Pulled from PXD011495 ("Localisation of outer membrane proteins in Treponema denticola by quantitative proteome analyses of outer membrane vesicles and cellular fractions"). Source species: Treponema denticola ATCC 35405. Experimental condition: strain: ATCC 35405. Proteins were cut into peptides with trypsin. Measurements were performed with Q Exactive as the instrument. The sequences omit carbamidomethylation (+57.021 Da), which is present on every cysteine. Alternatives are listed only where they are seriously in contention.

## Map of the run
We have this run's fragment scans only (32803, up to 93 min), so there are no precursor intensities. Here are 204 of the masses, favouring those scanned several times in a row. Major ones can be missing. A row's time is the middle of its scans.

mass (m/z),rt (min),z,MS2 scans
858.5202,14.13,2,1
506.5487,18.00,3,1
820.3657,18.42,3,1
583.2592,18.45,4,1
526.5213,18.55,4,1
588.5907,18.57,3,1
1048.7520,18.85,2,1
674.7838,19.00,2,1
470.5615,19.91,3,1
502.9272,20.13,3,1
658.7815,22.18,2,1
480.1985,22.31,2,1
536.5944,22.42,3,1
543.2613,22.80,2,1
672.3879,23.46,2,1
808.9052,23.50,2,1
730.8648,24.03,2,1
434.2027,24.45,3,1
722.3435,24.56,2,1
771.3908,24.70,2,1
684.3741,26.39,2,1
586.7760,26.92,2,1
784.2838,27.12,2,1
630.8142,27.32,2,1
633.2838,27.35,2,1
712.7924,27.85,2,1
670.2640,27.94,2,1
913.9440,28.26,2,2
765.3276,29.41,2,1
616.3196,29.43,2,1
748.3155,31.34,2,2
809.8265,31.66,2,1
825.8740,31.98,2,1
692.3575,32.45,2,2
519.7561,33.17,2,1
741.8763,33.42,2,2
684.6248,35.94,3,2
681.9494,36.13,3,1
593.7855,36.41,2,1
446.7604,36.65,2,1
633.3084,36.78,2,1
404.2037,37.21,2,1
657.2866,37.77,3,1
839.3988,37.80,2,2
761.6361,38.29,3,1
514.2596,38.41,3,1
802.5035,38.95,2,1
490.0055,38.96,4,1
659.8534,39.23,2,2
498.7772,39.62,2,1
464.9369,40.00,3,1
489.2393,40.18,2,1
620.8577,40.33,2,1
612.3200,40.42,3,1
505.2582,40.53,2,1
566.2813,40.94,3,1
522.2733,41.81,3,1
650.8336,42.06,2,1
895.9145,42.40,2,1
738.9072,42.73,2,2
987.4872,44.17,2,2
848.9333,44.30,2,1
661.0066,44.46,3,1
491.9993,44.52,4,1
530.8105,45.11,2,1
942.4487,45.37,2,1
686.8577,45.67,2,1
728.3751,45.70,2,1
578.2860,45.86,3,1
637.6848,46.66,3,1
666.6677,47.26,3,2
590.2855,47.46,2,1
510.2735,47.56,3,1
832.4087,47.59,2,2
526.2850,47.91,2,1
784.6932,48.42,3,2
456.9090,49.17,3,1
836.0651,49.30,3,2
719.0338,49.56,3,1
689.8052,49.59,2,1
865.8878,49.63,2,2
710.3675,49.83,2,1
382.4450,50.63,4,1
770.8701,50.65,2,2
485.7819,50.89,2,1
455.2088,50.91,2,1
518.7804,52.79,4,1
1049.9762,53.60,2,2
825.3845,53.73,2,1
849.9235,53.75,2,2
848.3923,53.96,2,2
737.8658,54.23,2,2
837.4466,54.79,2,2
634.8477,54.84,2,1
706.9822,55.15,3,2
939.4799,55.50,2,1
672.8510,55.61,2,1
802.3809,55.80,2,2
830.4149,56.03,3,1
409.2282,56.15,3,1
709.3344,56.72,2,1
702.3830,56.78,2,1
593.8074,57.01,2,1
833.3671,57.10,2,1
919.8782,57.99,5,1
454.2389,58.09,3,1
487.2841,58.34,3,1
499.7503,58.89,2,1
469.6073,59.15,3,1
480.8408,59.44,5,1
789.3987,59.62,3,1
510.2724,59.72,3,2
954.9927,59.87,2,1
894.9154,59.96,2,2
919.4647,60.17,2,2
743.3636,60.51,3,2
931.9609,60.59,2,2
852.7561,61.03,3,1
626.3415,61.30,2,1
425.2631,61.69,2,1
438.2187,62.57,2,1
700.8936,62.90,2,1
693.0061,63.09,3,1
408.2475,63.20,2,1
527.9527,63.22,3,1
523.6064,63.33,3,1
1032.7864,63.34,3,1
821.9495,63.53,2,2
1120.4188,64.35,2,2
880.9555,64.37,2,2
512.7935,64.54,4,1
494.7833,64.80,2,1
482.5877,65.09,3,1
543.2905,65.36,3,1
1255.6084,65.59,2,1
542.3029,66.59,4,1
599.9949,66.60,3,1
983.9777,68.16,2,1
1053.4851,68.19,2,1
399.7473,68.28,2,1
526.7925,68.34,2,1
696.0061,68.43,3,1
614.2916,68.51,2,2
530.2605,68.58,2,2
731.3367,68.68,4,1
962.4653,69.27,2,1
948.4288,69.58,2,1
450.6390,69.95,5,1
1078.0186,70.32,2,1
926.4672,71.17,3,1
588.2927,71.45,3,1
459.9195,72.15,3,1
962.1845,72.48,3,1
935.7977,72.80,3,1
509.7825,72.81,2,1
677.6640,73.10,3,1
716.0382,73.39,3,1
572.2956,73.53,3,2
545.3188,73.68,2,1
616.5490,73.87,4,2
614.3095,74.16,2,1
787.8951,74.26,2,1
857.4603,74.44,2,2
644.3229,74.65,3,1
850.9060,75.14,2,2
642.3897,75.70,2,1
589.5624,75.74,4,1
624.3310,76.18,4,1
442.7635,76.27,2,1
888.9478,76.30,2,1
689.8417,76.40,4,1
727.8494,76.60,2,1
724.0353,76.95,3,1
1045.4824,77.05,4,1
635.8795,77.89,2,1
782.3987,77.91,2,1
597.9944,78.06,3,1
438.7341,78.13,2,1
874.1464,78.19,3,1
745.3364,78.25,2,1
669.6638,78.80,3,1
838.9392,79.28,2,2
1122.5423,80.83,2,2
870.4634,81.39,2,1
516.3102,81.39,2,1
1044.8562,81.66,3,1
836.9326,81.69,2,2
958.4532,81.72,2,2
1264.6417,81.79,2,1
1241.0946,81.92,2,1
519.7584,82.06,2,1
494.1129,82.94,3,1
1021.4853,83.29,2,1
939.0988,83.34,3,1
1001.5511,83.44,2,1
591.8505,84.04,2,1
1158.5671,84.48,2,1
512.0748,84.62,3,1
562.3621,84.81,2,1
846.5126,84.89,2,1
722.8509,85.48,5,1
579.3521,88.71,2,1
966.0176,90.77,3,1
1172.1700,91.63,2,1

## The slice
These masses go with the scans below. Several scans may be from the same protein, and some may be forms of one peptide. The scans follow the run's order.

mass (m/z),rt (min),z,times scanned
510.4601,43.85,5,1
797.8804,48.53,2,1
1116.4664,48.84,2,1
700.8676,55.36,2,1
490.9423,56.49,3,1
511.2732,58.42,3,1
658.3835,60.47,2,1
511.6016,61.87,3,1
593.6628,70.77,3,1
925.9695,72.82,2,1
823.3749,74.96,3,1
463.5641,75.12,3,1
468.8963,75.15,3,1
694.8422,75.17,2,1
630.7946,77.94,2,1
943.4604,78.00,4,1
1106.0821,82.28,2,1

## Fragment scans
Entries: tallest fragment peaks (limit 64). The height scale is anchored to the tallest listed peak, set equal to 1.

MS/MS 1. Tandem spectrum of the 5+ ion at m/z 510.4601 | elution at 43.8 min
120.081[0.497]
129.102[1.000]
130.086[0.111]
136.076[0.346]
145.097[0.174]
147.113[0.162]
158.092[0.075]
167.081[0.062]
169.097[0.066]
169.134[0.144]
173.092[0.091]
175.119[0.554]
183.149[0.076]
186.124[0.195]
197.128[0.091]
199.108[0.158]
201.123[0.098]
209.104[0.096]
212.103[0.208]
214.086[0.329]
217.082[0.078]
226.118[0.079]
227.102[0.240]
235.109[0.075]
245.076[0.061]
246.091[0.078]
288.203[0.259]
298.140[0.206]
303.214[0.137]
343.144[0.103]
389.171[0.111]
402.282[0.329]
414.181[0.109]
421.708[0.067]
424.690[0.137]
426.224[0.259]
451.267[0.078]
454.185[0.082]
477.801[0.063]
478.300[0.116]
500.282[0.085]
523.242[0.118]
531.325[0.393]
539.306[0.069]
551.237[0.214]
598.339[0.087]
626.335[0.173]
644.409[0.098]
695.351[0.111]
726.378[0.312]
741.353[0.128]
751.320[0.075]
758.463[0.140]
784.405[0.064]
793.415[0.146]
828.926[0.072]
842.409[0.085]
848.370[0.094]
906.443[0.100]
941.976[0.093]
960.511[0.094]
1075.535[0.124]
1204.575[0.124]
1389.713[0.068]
Putative peptide: IPNMAHPEAPVGKEDSDNLEVKR isolated at M+2
Conf.: 98%
From: Serine--tRNA ligase (serS, Q73KB2)
Ions assigned:
m/z 175.119: y1
m/z 531.325: y4
m/z 402.282: y3
m/z 551.237: internal-PNMAH
m/z 298.140: internal-PEA
m/z 793.415: y14²⁺
m/z 758.463: y6
m/z 303.214: y2
m/z 1204.575: y10
m/z 1075.535: y9
m/z 695.351: y12²⁺
m/z 414.181: internal-PNMA
m/z 343.144: internal-PNM
m/z 644.409: y5
m/z 960.511: y8
m/z 941.976: y17²⁺
m/z 454.185: internal-NMAH
m/z 183.149: a2
m/z 158.092: y1-NH3
m/z 828.926: y15²⁺
m/z 1389.713: y12
m/z 784.405: y14-H2O²⁺

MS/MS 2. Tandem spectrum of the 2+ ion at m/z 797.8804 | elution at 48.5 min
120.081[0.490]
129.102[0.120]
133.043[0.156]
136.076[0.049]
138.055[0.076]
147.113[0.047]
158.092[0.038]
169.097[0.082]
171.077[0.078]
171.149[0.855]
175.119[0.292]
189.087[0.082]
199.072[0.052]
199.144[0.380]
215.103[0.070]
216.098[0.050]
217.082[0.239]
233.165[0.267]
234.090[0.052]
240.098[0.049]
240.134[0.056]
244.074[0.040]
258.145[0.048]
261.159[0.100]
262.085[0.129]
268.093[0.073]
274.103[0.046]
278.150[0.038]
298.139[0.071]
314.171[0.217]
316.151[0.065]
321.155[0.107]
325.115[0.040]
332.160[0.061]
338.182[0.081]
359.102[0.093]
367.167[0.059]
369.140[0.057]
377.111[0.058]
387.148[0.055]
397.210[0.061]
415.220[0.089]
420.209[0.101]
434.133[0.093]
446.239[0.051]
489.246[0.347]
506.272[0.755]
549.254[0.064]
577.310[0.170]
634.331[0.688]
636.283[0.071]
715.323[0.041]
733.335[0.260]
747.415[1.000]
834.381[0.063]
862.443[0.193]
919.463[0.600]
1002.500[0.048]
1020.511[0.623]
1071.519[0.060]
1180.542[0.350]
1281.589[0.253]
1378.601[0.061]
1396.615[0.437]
Putative peptide: VVDTCTGDLGAPAYR
Conf.: 99%
From: Serine--tRNA ligase (serS, Q73KB2)
Ions assigned:
m/z 747.415: y7
m/z 171.149: a2
m/z 506.272: y4
m/z 634.331: y6
m/z 1020.511: y10
m/z 919.463: y9
m/z 1396.615: y13
m/z 199.144: b2
m/z 1180.542: y11
m/z 489.246: y4-NH3
m/z 175.119: y1
m/z 1281.589: y12
m/z 217.082: internal-DT
m/z 314.171: b3
m/z 862.443: y8
m/z 577.310: y5
m/z 133.043: immonium C(cam)
m/z 262.085: internal-TC
m/z 321.155: y2-NH3
m/z 434.133: internal-CTGD
m/z 359.102: internal-DTC-H2O
m/z 415.220: b4
m/z 189.087: internal-DT-CO
m/z 169.097: internal-AP
m/z 338.182: y2
m/z 298.139: internal-VDT-H2O
m/z 215.103: internal-VD
m/z 316.151: internal-VDT
m/z 1378.601: y13-H2O
m/z 397.210: b4-H2O
m/z 332.160: internal-PAY
m/z 377.111: internal-DTC
m/z 240.134: internal-APA
m/z 234.090: internal-TC-CO
m/z 199.072: internal-DT-H2O
m/z 136.076: immonium Y
m/z 1002.500: y10-H2O
m/z 274.103: internal-TGD
m/z 244.074: internal-TC-H2O
m/z 158.092: y1-NH3
Likely interfering peptide: FLEQEKM[Oxidation]ATEEGFTPSEGSEK [z=3] - y1 147.113, b2 261.159, y4 420.209, y5 549.254, y6 636.283, y7 733.335, y8 834.381

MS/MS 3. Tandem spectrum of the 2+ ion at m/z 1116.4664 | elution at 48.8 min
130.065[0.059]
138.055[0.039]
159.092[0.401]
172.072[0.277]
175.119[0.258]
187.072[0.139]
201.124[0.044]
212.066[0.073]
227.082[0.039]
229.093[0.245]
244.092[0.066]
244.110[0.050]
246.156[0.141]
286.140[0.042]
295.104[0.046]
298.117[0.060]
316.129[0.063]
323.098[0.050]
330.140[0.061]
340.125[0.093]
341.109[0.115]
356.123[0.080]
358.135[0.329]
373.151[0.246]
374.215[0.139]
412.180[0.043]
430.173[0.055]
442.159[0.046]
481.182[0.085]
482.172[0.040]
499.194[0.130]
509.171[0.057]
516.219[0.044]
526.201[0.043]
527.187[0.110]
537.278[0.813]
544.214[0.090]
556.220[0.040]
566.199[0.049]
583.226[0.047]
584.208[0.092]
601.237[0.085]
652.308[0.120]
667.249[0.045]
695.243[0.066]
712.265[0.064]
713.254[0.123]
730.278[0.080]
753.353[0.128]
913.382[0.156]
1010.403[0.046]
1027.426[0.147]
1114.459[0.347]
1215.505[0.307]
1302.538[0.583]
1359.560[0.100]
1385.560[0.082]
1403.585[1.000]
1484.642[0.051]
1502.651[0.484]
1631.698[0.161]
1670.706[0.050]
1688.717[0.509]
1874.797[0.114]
Putative peptide: NGGEWGEVTSTSNCTDYQAR
Conf.: 99%
From: Serine--tRNA ligase (serS, Q73KB2)
Ions assigned:
m/z 1403.585: y12
m/z 537.278: y4
m/z 1302.538: y11
m/z 1688.717: y15
m/z 1502.651: y13
m/z 159.092: immonium W
m/z 1114.459: y9
m/z 358.135: b4
m/z 1215.505: y10
m/z 172.072: b2
m/z 175.119: y1
m/z 373.151: internal-GEW
m/z 229.093: b3
m/z 1631.698: y14
m/z 913.382: y7
m/z 1027.426: y8
m/z 246.156: y2
m/z 374.215: y3
m/z 187.072: internal-GE
m/z 753.353: y6
m/z 713.254: b7-NH3
m/z 652.308: y5
m/z 341.109: b4-NH3
m/z 1874.797: y16
m/z 527.187: b5-NH3
m/z 340.125: b4-H2O
m/z 584.208: b6-NH3
m/z 544.214: b5
m/z 601.237: b6
m/z 730.278: b7
m/z 212.066: b3-NH3
m/z 244.092: internal-GGE
m/z 712.265: b7-H2O
m/z 316.129: internal-EW
m/z 330.140: a4
m/z 298.117: internal-EW-H2O
m/z 430.173: internal-GGEW
m/z 1484.642: y13-H2O
m/z 244.110: internal-WG
m/z 1670.706: y15-H2O
m/z 583.226: b6-H2O
m/z 1010.403: y8-NH3
m/z 516.219: a5
m/z 201.124: internal-VT
m/z 526.201: b5-H2O
m/z 286.140: internal-GEV

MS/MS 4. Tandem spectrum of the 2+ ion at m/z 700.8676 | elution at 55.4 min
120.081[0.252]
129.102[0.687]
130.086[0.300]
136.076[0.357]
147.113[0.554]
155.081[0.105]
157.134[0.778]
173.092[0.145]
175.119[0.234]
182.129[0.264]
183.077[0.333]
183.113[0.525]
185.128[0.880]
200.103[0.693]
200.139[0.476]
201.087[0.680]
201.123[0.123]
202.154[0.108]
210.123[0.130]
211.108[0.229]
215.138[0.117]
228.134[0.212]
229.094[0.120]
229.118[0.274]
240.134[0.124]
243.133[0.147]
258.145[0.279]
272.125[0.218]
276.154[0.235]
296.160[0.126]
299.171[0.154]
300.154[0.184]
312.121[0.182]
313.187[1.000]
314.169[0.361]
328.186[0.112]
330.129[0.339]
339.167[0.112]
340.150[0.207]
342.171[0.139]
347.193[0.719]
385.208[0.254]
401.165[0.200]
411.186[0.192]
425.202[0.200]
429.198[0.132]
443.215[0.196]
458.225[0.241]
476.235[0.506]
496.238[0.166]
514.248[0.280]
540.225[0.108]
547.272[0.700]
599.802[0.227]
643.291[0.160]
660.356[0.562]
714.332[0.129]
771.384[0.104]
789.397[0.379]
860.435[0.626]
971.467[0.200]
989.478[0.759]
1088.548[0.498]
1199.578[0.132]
Putative peptide: IAQVEAELAEAEK
Conf.: 99%
From: Serine--tRNA ligase (serS, Q73KB2)
Ions assigned:
m/z 313.187: b3
m/z 185.128: b2
m/z 157.134: a2
m/z 989.478: y9
m/z 347.193: y3
m/z 547.272: y5
m/z 200.103: internal-AQ
m/z 129.102: y1-H2O
m/z 201.087: internal-EA
m/z 860.435: y8
m/z 660.356: y6
m/z 147.113: y1
m/z 476.235: y4
m/z 1088.548: y10
m/z 200.139: internal-QV-CO
m/z 789.397: y7
m/z 314.169: internal-AEL
m/z 330.129: internal-EAE
m/z 183.077: internal-EA-H2O
m/z 130.086: y1-NH3
m/z 258.145: y2-H2O
m/z 229.118: internal-VE
m/z 385.208: internal-AELA
m/z 458.225: y4-H2O
m/z 276.154: y2
m/z 211.108: internal-VE-H2O
m/z 599.802: y11-H2O²⁺
m/z 272.125: internal-AEA
m/z 228.134: internal-QV
m/z 401.165: internal-AEAE
m/z 971.467: y9-H2O
m/z 443.215: internal-EAEL
m/z 300.154: internal-VEA
m/z 312.121: internal-EAE-H2O
m/z 299.171: internal-AQV
m/z 243.133: internal-EL
m/z 173.092: internal-EA-CO
m/z 1199.578: y11-NH3
m/z 429.198: internal-VEAE
m/z 296.160: b3-NH3
m/z 201.123: internal-VE-CO
m/z 215.138: internal-EL-CO
m/z 771.384: y7-H2O

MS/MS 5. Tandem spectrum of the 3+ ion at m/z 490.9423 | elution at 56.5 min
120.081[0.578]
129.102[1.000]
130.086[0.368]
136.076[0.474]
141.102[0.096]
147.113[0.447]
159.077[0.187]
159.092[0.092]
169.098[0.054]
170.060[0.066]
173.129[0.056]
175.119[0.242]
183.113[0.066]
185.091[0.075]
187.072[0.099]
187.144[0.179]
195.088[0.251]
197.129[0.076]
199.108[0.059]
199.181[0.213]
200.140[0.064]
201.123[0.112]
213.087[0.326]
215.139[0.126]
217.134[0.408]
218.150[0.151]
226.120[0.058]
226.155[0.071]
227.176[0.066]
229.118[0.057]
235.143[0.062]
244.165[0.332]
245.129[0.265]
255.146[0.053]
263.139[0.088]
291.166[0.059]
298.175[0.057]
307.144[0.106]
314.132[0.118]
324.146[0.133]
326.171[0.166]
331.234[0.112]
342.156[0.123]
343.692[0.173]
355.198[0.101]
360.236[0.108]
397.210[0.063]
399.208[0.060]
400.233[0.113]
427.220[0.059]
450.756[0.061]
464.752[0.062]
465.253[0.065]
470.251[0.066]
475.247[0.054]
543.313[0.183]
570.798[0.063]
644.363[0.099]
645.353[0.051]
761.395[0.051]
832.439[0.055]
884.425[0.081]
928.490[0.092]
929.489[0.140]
Putative peptide: HGFKPFITPDIAK
Conf.: 99%
From: Serine--tRNA ligase (serS, Q73KB2)
Ions assigned:
m/z 129.102: y1-H2O
m/z 120.081: immonium F
m/z 147.113: y1
m/z 130.086: y1-NH3
m/z 195.088: b2
m/z 543.313: y5
m/z 326.171: internal-PDI
m/z 218.150: y2
m/z 324.146: b3-H2O
m/z 342.156: b3
m/z 331.234: y3
m/z 201.123: y2-NH3
m/z 644.363: y6
m/z 470.251: b4
m/z 465.253: b8²⁺ M+1
m/z 200.140: y2-H2O
m/z 397.210: internal-PDIA
m/z 570.798: b10²⁺
m/z 464.752: b8²⁺
m/z 427.220: internal-ITPD

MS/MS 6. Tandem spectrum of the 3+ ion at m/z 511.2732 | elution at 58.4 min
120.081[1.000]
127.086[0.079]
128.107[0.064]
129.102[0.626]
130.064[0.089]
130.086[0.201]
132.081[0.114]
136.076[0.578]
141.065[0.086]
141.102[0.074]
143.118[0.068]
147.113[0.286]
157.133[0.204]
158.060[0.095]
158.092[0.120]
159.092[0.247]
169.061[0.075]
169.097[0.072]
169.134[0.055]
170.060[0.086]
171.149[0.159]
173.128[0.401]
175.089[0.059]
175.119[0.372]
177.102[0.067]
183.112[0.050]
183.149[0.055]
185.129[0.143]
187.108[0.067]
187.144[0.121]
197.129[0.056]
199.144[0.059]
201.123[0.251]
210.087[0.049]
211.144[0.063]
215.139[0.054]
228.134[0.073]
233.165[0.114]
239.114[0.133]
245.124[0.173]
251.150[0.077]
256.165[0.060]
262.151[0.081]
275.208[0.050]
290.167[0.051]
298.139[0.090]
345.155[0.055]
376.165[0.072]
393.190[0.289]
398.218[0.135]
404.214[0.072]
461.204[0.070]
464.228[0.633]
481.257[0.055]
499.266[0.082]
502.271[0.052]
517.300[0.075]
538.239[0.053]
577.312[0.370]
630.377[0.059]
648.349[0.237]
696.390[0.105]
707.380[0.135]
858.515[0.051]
Putative peptide: FLHTLNGTALAMSR
Conf.: 99%
From: Serine--tRNA ligase (serS, Q73KB2)
Ions assigned:
m/z 120.081: immonium F
m/z 464.228: y4
m/z 175.119: y1
m/z 577.312: y5
m/z 393.190: y3
m/z 648.349: y6
m/z 245.124: y2-NH3
m/z 398.218: b3
m/z 158.092: y1-NH3
m/z 233.165: a2
m/z 499.266: b4
m/z 262.151: y2
m/z 376.165: y3-NH3
m/z 256.165: internal-ALA
m/z 481.257: b4-H2O

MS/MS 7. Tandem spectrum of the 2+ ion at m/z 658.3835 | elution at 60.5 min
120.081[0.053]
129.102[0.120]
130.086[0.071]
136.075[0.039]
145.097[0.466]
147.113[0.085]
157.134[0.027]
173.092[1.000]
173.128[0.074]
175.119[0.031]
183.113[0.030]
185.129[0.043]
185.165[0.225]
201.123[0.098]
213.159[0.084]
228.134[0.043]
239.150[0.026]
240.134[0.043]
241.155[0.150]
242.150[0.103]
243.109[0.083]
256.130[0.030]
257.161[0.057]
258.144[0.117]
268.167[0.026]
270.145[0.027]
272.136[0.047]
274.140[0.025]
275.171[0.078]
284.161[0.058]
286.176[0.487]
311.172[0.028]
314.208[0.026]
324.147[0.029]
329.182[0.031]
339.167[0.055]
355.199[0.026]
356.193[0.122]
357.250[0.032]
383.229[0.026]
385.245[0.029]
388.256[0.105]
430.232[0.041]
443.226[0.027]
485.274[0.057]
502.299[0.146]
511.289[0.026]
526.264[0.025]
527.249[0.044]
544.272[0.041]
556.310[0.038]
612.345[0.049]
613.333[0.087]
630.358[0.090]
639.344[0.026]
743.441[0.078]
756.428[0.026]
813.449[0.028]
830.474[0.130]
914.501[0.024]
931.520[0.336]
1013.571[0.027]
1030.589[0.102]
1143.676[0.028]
Putative peptide: TALVTSLQNLQK
Conf.: 99%
From: Serine--tRNA ligase (serS, Q73KB2)
Ions assigned:
m/z 173.092: b2
m/z 286.176: b3
m/z 145.097: a2
m/z 931.520: y8
m/z 185.165: internal-LV-CO
m/z 502.299: y4
m/z 830.474: y7
m/z 356.193: internal-LQN
m/z 129.102: y1-H2O
m/z 258.144: y2-NH3
m/z 388.256: y3
m/z 242.150: internal-LQ
m/z 1030.589: y9
m/z 201.123: internal-VT
m/z 630.358: y5
m/z 613.333: y5-NH3
m/z 147.113: y1
m/z 213.159: internal-LV
m/z 243.109: internal-QN
m/z 743.441: y6
m/z 275.171: y2
m/z 173.128: internal-VT-CO
m/z 130.086: y1-NH3
m/z 257.161: y2-H2O
m/z 485.274: y4-NH3
m/z 185.129: internal-AL
m/z 228.134: internal-NL
m/z 430.232: internal-TSLQ
m/z 357.250: a4
m/z 329.182: internal-SLQ
m/z 183.113: internal-VT-H2O
m/z 385.245: b4
m/z 1143.676: y10
m/z 311.172: internal-SLQ-H2O
m/z 813.449: y7-NH3
m/z 443.226: internal-SLQN
m/z 1013.571: y9-NH3
m/z 157.134: internal-AL-CO
m/z 314.208: internal-LVT
m/z 268.167: b3-H2O
m/z 914.501: y8-NH3

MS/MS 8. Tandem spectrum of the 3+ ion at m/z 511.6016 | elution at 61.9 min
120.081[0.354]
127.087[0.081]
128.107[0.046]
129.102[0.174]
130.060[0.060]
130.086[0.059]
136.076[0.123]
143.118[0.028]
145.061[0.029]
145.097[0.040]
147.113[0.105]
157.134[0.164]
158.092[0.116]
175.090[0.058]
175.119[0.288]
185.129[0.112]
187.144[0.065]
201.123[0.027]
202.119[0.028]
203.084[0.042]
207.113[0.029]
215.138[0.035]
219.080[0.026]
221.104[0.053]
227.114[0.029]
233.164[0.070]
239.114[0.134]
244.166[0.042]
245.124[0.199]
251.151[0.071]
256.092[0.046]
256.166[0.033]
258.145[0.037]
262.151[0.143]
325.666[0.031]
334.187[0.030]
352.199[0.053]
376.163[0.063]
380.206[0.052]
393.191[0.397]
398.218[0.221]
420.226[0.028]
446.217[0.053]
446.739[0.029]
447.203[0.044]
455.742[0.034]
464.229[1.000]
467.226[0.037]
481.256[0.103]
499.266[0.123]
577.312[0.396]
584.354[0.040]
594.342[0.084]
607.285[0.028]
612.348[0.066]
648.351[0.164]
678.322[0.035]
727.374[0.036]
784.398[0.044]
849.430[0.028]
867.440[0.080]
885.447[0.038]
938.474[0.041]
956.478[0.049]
Relative to scan 6, the neutral mass is about 0.99 Da heavier. Shared peaks include that scan's b3, b4, y1, y2, y3, y4, y5 and y6.
Putative peptide: FLHTLN[Deamidated]GTALAMSR
Conf.: 99%
From: Serine--tRNA ligase (serS, Q73KB2)
Ions assigned:
m/z 464.229: y4
m/z 393.191: y3
m/z 577.312: y5
m/z 120.081: immonium F
m/z 175.119: y1
m/z 398.218: b3
m/z 245.124: y2-NH3
m/z 157.134: internal-AL-CO
m/z 648.351: y6
m/z 262.151: y2
m/z 239.114: internal-HT
m/z 499.266: b4
m/z 158.092: y1-NH3
m/z 185.129: internal-AL
m/z 481.256: b4-H2O
m/z 594.342: b5-H2O
m/z 867.440: b8-H2O
m/z 251.151: internal-LH
m/z 233.164: a2
m/z 612.348: b5
m/z 187.144: internal-TL-CO
m/z 376.163: y3-NH3
m/z 175.090: internal-AM-CO
m/z 352.199: internal-LHT
m/z 446.217: y4-H2O
m/z 221.104: internal-HT-H2O
m/z 380.206: b3-H2O
m/z 956.478: b9
m/z 784.398: b7
m/z 447.203: y4-NH3
m/z 203.084: internal-AM
m/z 938.474: b9-H2O
m/z 584.354: a5
m/z 885.447: b8
m/z 467.226: internal-HTLN[Deamidated]
m/z 727.374: b6
m/z 215.138: internal-TL
m/z 256.166: internal-ALA
m/z 334.187: internal-LHT-H2O
m/z 219.080: internal-MS

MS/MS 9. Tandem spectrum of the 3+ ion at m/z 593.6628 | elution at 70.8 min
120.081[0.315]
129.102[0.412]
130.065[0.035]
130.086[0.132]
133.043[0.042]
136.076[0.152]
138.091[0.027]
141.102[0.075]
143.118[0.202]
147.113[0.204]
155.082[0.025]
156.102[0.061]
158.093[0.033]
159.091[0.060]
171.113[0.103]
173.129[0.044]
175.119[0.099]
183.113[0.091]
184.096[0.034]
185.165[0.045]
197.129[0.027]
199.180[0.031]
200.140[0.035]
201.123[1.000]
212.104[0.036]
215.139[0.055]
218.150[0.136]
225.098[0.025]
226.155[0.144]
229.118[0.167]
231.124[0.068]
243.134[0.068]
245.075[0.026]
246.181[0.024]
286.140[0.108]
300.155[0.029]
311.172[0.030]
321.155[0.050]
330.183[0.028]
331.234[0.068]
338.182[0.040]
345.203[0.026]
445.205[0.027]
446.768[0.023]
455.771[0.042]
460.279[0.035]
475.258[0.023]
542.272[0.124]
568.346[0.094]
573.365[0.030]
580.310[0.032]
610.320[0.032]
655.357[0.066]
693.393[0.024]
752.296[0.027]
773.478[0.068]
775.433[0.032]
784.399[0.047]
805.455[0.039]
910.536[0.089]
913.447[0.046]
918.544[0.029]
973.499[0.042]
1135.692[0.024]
Putative peptide: DLGLEDPKHSILELAK isolated at M+1
Conf.: 99%
From: Histidine kinase-related ATPase, putative (TDE_0817, Q73PI2)
Ions assigned:
m/z 201.123: a2
m/z 129.102: y1-H2O
m/z 147.113: y1
m/z 143.118: internal-LG-CO
m/z 229.118: b2
m/z 226.155: internal-PK
m/z 218.150: y2
m/z 130.086: y1-NH3
m/z 286.140: b3
m/z 171.113: internal-LG
m/z 568.346: y10²⁺
m/z 910.536: y8
m/z 331.234: y3
m/z 773.478: y7
m/z 243.134: internal-LE
m/z 215.139: internal-LE-CO
m/z 455.771: y8²⁺
m/z 338.182: internal-HSI
m/z 200.140: y2-H2O
m/z 460.279: y4
m/z 775.433: y14²⁺
m/z 573.365: y5
m/z 300.155: internal-GLE
m/z 245.075: internal-ED
m/z 225.098: internal-HS
m/z 1135.692: y10
m/z 446.768: y8-H2O²⁺

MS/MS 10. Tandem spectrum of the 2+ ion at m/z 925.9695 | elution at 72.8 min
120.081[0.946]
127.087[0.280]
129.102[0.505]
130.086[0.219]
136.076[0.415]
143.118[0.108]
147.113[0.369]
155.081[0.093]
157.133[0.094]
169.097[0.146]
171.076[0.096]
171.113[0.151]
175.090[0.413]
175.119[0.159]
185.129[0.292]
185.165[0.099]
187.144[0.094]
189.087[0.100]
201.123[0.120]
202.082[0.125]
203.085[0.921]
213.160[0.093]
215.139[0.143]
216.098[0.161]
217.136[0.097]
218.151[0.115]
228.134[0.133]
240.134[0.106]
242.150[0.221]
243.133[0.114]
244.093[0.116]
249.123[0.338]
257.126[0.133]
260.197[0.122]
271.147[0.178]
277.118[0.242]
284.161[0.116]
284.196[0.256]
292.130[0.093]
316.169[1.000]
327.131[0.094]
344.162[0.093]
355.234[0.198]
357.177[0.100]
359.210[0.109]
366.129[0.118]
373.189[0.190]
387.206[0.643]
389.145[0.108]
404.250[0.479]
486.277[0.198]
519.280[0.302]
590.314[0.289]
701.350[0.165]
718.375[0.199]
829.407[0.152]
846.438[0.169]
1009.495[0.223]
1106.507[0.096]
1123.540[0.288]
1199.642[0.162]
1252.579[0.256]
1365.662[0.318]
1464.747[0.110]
Putative peptide: AMIAVLENYQQADGSIK
Conf.: 99%
From: Serine--tRNA ligase (serS, Q73KB2)
Ions assigned:
m/z 316.169: b3
m/z 203.085: b2
m/z 387.206: b4
m/z 129.102: y1-H2O
m/z 404.250: y4
m/z 136.076: immonium Y
m/z 175.090: a2
m/z 147.113: y1
m/z 1365.662: y12
m/z 519.280: y5
m/z 185.129: internal-IA
m/z 590.314: y6
m/z 1123.540: y10
m/z 284.196: internal-IAV
m/z 1252.579: y11
m/z 1009.495: y9
m/z 130.086: y1-NH3
m/z 718.375: y7
m/z 486.277: b5
m/z 846.438: y8
m/z 701.350: y7-NH3
m/z 216.098: internal-EN-CO
m/z 829.407: y8-NH3
m/z 171.113: internal-AV
m/z 215.139: internal-LE-CO
m/z 257.126: internal-QQ
m/z 260.197: y2
m/z 201.123: internal-SI
m/z 244.093: internal-EN
m/z 243.133: internal-LE
m/z 1464.747: y13
m/z 359.210: a4
m/z 143.118: internal-AV-CO
m/z 357.177: internal-LEN
m/z 185.165: internal-VL-CO
m/z 1106.507: y10-NH3
m/z 157.133: internal-IA-CO
m/z 213.160: internal-VL
m/z 292.130: internal-YQ

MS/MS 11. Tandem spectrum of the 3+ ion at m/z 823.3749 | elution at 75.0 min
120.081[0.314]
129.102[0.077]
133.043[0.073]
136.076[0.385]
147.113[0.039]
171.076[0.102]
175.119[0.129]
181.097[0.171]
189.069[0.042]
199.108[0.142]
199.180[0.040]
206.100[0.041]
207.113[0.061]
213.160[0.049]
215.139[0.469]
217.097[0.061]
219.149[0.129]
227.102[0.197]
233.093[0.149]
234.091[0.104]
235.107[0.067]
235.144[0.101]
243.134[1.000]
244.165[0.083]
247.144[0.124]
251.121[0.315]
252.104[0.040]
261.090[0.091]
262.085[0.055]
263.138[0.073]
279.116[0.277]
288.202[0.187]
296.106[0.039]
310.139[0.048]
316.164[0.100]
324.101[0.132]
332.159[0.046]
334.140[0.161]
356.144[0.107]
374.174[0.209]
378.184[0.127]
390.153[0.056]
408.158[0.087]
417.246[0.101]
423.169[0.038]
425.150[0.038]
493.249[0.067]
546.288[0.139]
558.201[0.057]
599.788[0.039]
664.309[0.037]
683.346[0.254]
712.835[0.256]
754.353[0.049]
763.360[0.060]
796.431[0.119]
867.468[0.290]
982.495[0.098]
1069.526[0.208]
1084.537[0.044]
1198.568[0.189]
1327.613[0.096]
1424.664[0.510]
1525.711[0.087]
Putative peptide: LEMFVYCTPEESDALHEELR
Conf.: 99%
From: Serine--tRNA ligase (serS, Q73KB2)
Ions assigned:
m/z 243.134: b2
m/z 1424.664: y12
m/z 215.139: a2
m/z 136.076: immonium Y
m/z 251.121: internal-MF-CO
m/z 120.081: immonium F
m/z 867.468: y7
m/z 279.116: internal-MF
m/z 712.835: y12²⁺
m/z 683.346: y5
m/z 374.174: b3
m/z 1069.526: y9
m/z 227.102: internal-PE
m/z 1198.568: y10
m/z 288.202: y2
m/z 181.097: internal-TP-H2O
m/z 199.108: internal-TP
m/z 546.288: y4
m/z 324.101: internal-YC
m/z 219.149: internal-FV-CO
m/z 175.119: y1
m/z 378.184: internal-MFV
m/z 247.144: internal-FV
m/z 796.431: y6
m/z 356.144: internal-PEE
m/z 234.091: internal-CT-CO
m/z 235.144: internal-VY-CO
m/z 417.246: y3
m/z 982.495: y8
m/z 1327.613: y11
m/z 261.090: internal-EM
m/z 1525.711: y13
m/z 408.158: internal-EMF
m/z 133.043: immonium C(cam)
m/z 263.138: internal-VY
m/z 763.360: y13²⁺
m/z 558.201: internal-PEESD
m/z 262.085: internal-CT
m/z 754.353: y13-H2O²⁺
m/z 599.788: y10²⁺
m/z 296.106: internal-YC-CO
m/z 425.150: internal-YCT
m/z 423.169: internal-VYC
m/z 664.309: y11²⁺

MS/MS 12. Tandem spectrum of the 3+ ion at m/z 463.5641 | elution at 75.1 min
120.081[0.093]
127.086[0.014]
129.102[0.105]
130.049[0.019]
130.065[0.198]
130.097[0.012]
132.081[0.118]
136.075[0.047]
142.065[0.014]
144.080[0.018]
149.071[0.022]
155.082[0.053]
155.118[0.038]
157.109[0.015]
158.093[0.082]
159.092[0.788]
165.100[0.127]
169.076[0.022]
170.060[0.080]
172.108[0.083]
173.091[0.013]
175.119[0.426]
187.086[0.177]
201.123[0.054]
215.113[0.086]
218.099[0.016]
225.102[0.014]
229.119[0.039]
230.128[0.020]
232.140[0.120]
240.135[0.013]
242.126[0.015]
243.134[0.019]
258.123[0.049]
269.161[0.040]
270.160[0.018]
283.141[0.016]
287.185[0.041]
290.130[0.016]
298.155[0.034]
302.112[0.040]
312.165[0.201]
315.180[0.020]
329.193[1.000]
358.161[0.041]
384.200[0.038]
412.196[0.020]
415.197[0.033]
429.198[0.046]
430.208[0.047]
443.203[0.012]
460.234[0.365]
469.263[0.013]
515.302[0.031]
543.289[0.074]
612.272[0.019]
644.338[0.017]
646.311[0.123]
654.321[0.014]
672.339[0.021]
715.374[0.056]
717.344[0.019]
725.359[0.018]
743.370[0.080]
Putative peptide: KWDLEAWMPGR
Conf.: 99%
From: Serine--tRNA ligase (serS, Q73KB2)
Ions assigned:
m/z 329.193: y3
m/z 159.092: immonium W
m/z 175.119: y1
m/z 460.234: y4
m/z 312.165: y3-NH3
m/z 165.100: y3²⁺
m/z 646.311: y5
m/z 232.140: y2
m/z 215.113: y2-NH3
m/z 158.093: b2²⁺
m/z 743.370: b6
m/z 543.289: b4
m/z 715.374: a6
m/z 201.123: internal-DL-CO
m/z 155.082: internal-PG
m/z 258.123: internal-AW
m/z 430.208: b3
m/z 429.198: internal-DLEA
m/z 287.185: a2
m/z 358.161: internal-DLE
m/z 302.112: internal-WD
m/z 229.119: internal-DL
m/z 298.155: b2-NH3
m/z 415.197: internal-WDL
m/z 672.339: b5
m/z 315.180: b2
m/z 412.196: b3-H2O
m/z 230.128: internal-AW-CO
m/z 717.344: y6
m/z 243.134: internal-LE
m/z 725.359: b6-H2O
m/z 644.338: a5
m/z 157.109: y1-H2O
m/z 127.086: internal-PG-CO
m/z 654.321: b5-H2O
m/z 443.203: y4-NH3

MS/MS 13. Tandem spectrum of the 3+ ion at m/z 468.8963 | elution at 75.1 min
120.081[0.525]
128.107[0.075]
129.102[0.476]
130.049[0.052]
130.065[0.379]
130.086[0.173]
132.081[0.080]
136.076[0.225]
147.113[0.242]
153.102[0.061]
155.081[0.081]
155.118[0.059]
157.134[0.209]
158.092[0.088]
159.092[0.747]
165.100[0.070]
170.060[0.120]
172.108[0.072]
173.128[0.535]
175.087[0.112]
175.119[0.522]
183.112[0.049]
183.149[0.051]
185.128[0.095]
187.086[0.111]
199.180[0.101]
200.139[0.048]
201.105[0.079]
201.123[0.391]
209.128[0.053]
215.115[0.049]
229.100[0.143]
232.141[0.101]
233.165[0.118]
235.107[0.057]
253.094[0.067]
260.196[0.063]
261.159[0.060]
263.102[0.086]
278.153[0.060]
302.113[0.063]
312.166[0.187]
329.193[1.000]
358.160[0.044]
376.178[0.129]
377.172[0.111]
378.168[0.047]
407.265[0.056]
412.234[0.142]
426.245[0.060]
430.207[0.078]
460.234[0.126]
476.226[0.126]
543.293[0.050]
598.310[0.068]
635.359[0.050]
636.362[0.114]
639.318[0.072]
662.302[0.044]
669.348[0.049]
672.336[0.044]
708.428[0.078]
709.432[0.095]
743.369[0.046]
Against scan 12, the neutral mass is about 16.00 Da heavier. Recurring here: scan 12's b3, b4, b5, b6, y1, y2, y3 and y3²⁺. Moved by the same mass: scan 12's y4 to 476.226, y5 to 662.302.
Putative peptide: KWDLEAWM[Oxidation]PGR
Conf.: 99%
From: Serine--tRNA ligase (serS, Q73KB2)
Ions assigned:
m/z 329.193: y3
m/z 159.092: immonium W
m/z 175.119: y1
m/z 312.166: y3-NH3
m/z 476.226: y4
m/z 232.141: y2
m/z 158.092: b2²⁺
m/z 430.207: b3
m/z 165.100: y3²⁺
m/z 598.310: y5-CH4SO
m/z 543.293: b4
m/z 215.115: y2-NH3
m/z 669.348: y6-CH4SO
m/z 743.369: b6
m/z 358.160: internal-DLE
m/z 662.302: y5
m/z 672.336: b5

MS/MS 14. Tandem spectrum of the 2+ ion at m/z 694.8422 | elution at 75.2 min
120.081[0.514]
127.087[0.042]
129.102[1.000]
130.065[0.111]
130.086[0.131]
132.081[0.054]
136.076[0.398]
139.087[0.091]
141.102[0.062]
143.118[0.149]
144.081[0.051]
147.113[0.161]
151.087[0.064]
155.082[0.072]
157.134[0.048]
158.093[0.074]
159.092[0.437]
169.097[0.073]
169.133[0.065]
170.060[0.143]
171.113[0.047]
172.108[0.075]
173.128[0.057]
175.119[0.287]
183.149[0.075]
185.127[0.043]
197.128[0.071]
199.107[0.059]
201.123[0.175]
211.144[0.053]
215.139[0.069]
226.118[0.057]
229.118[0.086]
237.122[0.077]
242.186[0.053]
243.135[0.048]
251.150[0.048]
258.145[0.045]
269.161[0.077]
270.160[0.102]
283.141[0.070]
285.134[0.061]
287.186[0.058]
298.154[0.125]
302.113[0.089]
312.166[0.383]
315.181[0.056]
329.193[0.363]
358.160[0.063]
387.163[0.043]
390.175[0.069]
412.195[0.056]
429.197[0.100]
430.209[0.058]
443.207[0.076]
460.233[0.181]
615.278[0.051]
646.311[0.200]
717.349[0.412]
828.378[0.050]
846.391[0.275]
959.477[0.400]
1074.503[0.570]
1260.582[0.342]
The same neutral mass as scan 12, at another charge and at about the same time. Recurring here: scan 12's b2, b3, y1, y3, y4, y5 and y6.
Putative peptide: KWDLEAWMPGR
Conf.: 99%
From: Serine--tRNA ligase (serS, Q73KB2)
Ions assigned:
m/z 1074.503: y9
m/z 159.092: immonium W
m/z 717.349: y6
m/z 959.477: y8
m/z 312.166: y3-NH3
m/z 329.193: y3
m/z 1260.582: y10
m/z 175.119: y1
m/z 846.391: y7
m/z 646.311: y5
m/z 460.233: y4
m/z 201.123: internal-DL-CO
m/z 298.154: b2-NH3
m/z 429.197: internal-DLEA
m/z 302.113: internal-WD
m/z 229.118: internal-DL
m/z 443.207: y4-NH3
m/z 158.093: y1-NH3
m/z 155.082: internal-PG
m/z 215.139: internal-LE-CO
m/z 358.160: internal-DLE
m/z 287.186: a2
m/z 430.209: b3
m/z 412.195: b3-H2O
m/z 315.181: b2
m/z 828.378: y7-H2O
m/z 243.135: internal-LE
m/z 127.087: internal-PG-CO

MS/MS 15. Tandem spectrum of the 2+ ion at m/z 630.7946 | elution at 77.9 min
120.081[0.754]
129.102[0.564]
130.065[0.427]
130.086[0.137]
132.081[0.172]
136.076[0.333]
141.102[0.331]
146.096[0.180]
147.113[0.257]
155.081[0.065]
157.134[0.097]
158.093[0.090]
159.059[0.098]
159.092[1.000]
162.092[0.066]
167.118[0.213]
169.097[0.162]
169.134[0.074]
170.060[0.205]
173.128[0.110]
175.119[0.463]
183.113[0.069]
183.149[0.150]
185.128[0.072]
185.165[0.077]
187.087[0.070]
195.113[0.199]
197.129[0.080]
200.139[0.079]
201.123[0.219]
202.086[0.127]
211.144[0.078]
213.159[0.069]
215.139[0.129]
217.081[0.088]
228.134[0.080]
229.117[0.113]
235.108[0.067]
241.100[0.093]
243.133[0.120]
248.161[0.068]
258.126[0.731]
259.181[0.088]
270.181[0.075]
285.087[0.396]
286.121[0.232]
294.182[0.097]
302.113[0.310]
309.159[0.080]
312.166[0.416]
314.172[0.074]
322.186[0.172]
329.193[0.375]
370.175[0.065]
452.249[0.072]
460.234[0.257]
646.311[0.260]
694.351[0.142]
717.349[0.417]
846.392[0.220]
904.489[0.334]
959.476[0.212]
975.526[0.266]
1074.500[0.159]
Relative to scan 14, the neutral mass is about 128.10 Da lighter. Shared peaks include scan 14's y1, y3, y4, y5, y6, y7, y8 and y9. Moved by the same mass: scan 14's b3 to 302.113 (b2 here).
Putative peptide: WDLEAWMPGR
Conf.: 99%
From: Serine--tRNA ligase (serS, Q73KB2)
Ions assigned:
m/z 159.092: immonium W
m/z 175.119: y1
m/z 717.349: y6
m/z 312.166: y3-NH3
m/z 329.193: y3
m/z 302.113: b2
m/z 646.311: y5
m/z 460.234: y4
m/z 286.121: internal-MPG
m/z 846.392: y7
m/z 959.476: y8
m/z 1074.500: y9
m/z 158.093: y1-NH3
m/z 314.172: internal-LEA

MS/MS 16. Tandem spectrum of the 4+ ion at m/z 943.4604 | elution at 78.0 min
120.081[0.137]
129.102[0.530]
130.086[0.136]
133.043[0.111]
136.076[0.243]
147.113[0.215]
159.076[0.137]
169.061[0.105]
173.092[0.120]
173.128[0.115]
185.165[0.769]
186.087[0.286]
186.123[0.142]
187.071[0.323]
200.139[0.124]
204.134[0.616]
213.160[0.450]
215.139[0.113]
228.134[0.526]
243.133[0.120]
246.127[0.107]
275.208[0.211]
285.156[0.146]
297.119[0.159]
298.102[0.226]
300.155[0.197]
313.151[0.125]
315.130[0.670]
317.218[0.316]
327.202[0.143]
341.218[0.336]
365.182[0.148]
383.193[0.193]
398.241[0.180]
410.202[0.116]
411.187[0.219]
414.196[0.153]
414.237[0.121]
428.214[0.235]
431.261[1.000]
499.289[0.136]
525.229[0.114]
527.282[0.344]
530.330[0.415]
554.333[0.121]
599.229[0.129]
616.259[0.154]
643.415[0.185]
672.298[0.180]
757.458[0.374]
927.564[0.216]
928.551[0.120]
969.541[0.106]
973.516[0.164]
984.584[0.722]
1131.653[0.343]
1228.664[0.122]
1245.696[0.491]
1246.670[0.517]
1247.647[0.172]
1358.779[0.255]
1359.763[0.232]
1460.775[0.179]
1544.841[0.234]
Putative peptide: GEESNVYSLEGEGTCLVATAEITLGGYHSDEIIKK isolated at M+1
Conf.: 60%
From: Serine--tRNA ligase (serS, Q73KB2), if the peptide is right
Ions assigned:
m/z 129.102: y1-H2O
m/z 187.071: b2
m/z 136.076: immonium Y
m/z 298.102: b3-H2O
m/z 147.113: y1
m/z 275.208: y2
m/z 1460.775: y13
m/z 973.516: y18²⁺
m/z 616.259: b6
m/z 159.076: a2
m/z 130.086: y1-NH3
m/z 599.229: b6-NH3
m/z 133.043: immonium C(cam)
m/z 969.541: y8
m/z 169.061: b2-H2O

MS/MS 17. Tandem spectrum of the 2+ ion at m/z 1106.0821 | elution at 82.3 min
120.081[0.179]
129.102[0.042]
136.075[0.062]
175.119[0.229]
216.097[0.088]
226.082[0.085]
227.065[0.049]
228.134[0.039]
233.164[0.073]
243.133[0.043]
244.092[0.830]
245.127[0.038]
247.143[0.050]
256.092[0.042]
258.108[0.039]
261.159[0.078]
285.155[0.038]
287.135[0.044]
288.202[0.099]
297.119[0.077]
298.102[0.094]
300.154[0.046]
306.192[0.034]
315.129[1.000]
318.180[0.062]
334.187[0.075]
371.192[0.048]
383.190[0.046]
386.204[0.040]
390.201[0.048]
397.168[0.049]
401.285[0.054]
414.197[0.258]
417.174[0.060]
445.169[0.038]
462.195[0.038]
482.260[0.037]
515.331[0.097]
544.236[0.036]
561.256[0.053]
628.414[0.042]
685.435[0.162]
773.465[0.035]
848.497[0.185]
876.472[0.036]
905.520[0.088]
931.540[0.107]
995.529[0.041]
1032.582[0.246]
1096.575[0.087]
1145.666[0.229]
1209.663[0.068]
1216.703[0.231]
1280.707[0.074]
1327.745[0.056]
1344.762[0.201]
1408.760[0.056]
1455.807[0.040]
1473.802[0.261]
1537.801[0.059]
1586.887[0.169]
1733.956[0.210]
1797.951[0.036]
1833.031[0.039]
Putative peptide: NEAVFLEQALTM[Oxidation]YGLNILR
Conf.: 99%
From: Serine--tRNA ligase (serS, Q73KB2)
Ions assigned:
m/z 315.129: b3
m/z 244.092: b2
m/z 1473.802: y13-CH4SO
m/z 414.197: b4
m/z 1032.582: y9-CH4SO
m/z 1216.703: y11-CH4SO
m/z 1145.666: y10-CH4SO
m/z 175.119: y1
m/z 1733.956: y15-CH4SO
m/z 1344.762: y12-CH4SO
m/z 848.497: y7
m/z 120.081: immonium F
m/z 1586.887: y14-CH4SO
m/z 685.435: y6
m/z 931.540: y8-CH4SO
m/z 288.202: y2
m/z 515.331: y4
m/z 298.102: b3-NH3
m/z 216.097: a2
m/z 1096.575: y9
m/z 226.082: b2-H2O
m/z 261.159: internal-FL
m/z 297.119: b3-H2O
m/z 1280.707: y11
m/z 233.164: internal-FL-CO
m/z 1209.663: y10
m/z 318.180: internal-AVF
m/z 136.075: immonium Y
m/z 1537.801: y13
m/z 1408.760: y12
m/z 401.285: y3
m/z 247.143: internal-VF
m/z 227.065: b2-NH3
m/z 397.168: b4-NH3
m/z 390.201: internal-FLE
m/z 371.192: internal-LEQ
m/z 300.154: internal-EAV
m/z 287.135: a3
m/z 243.133: internal-LE
m/z 628.414: y5
m/z 995.529: y8
m/z 386.204: a4
m/z 1833.031: y16-CH4SO
m/z 228.134: internal-LN
m/z 258.108: internal-EQ
m/z 285.155: internal-GLN
m/z 544.236: b5-NH3
m/z 1797.951: y15

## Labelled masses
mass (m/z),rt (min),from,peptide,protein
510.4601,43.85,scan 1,IPNMAHPEAPVGKEDSDNLEVKR isolated at M+2,serS
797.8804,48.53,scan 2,VVDTCTGDLGAPAYR,serS
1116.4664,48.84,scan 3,NGGEWGEVTSTSNCTDYQAR,serS
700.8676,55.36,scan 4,IAQVEAELAEAEK,serS
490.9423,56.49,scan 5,HGFKPFITPDIAK,serS
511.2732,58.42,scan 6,FLHTLNGTALAMSR,serS
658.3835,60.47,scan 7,TALVTSLQNLQK,serS
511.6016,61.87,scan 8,FLHTLN[Deamidated]GTALAMSR,serS
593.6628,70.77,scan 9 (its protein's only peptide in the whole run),DLGLEDPKHSILELAK isolated at M+1,"Histidine kinase-related ATPase, putative (Q73PI2) (rests on one peptide)"
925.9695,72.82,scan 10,AMIAVLENYQQADGSIK,serS
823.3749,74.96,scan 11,LEMFVYCTPEESDALHEELR,serS
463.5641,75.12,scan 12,KWDLEAWMPGR,serS
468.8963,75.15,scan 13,KWDLEAWM[Oxidation]PGR,serS
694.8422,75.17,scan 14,KWDLEAWMPGR,serS
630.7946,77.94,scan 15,WDLEAWMPGR,serS
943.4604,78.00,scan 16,GEESNVYSLEGEGTCLVATAEITLGGYHSDEIIKK isolated at M+1 (uncertain),"serS, if the peptide is right"
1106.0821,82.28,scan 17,NEAVFLEQALTM[Oxidation]YGLNILR,serS

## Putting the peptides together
- Scans 1, 2, 3, 4, 5, 6, 7, 8, 10, 11, 12, 13, 14, 15 and 17: 12 peptides of Serine--tRNA ligase (serS, Q73KB2). These scans cover residues 38-49, 81-93, 102-124, 166-184, 186-198, 282-301, 317-362 and 377-407 of its 422 residues. Scan 16 may belong here too.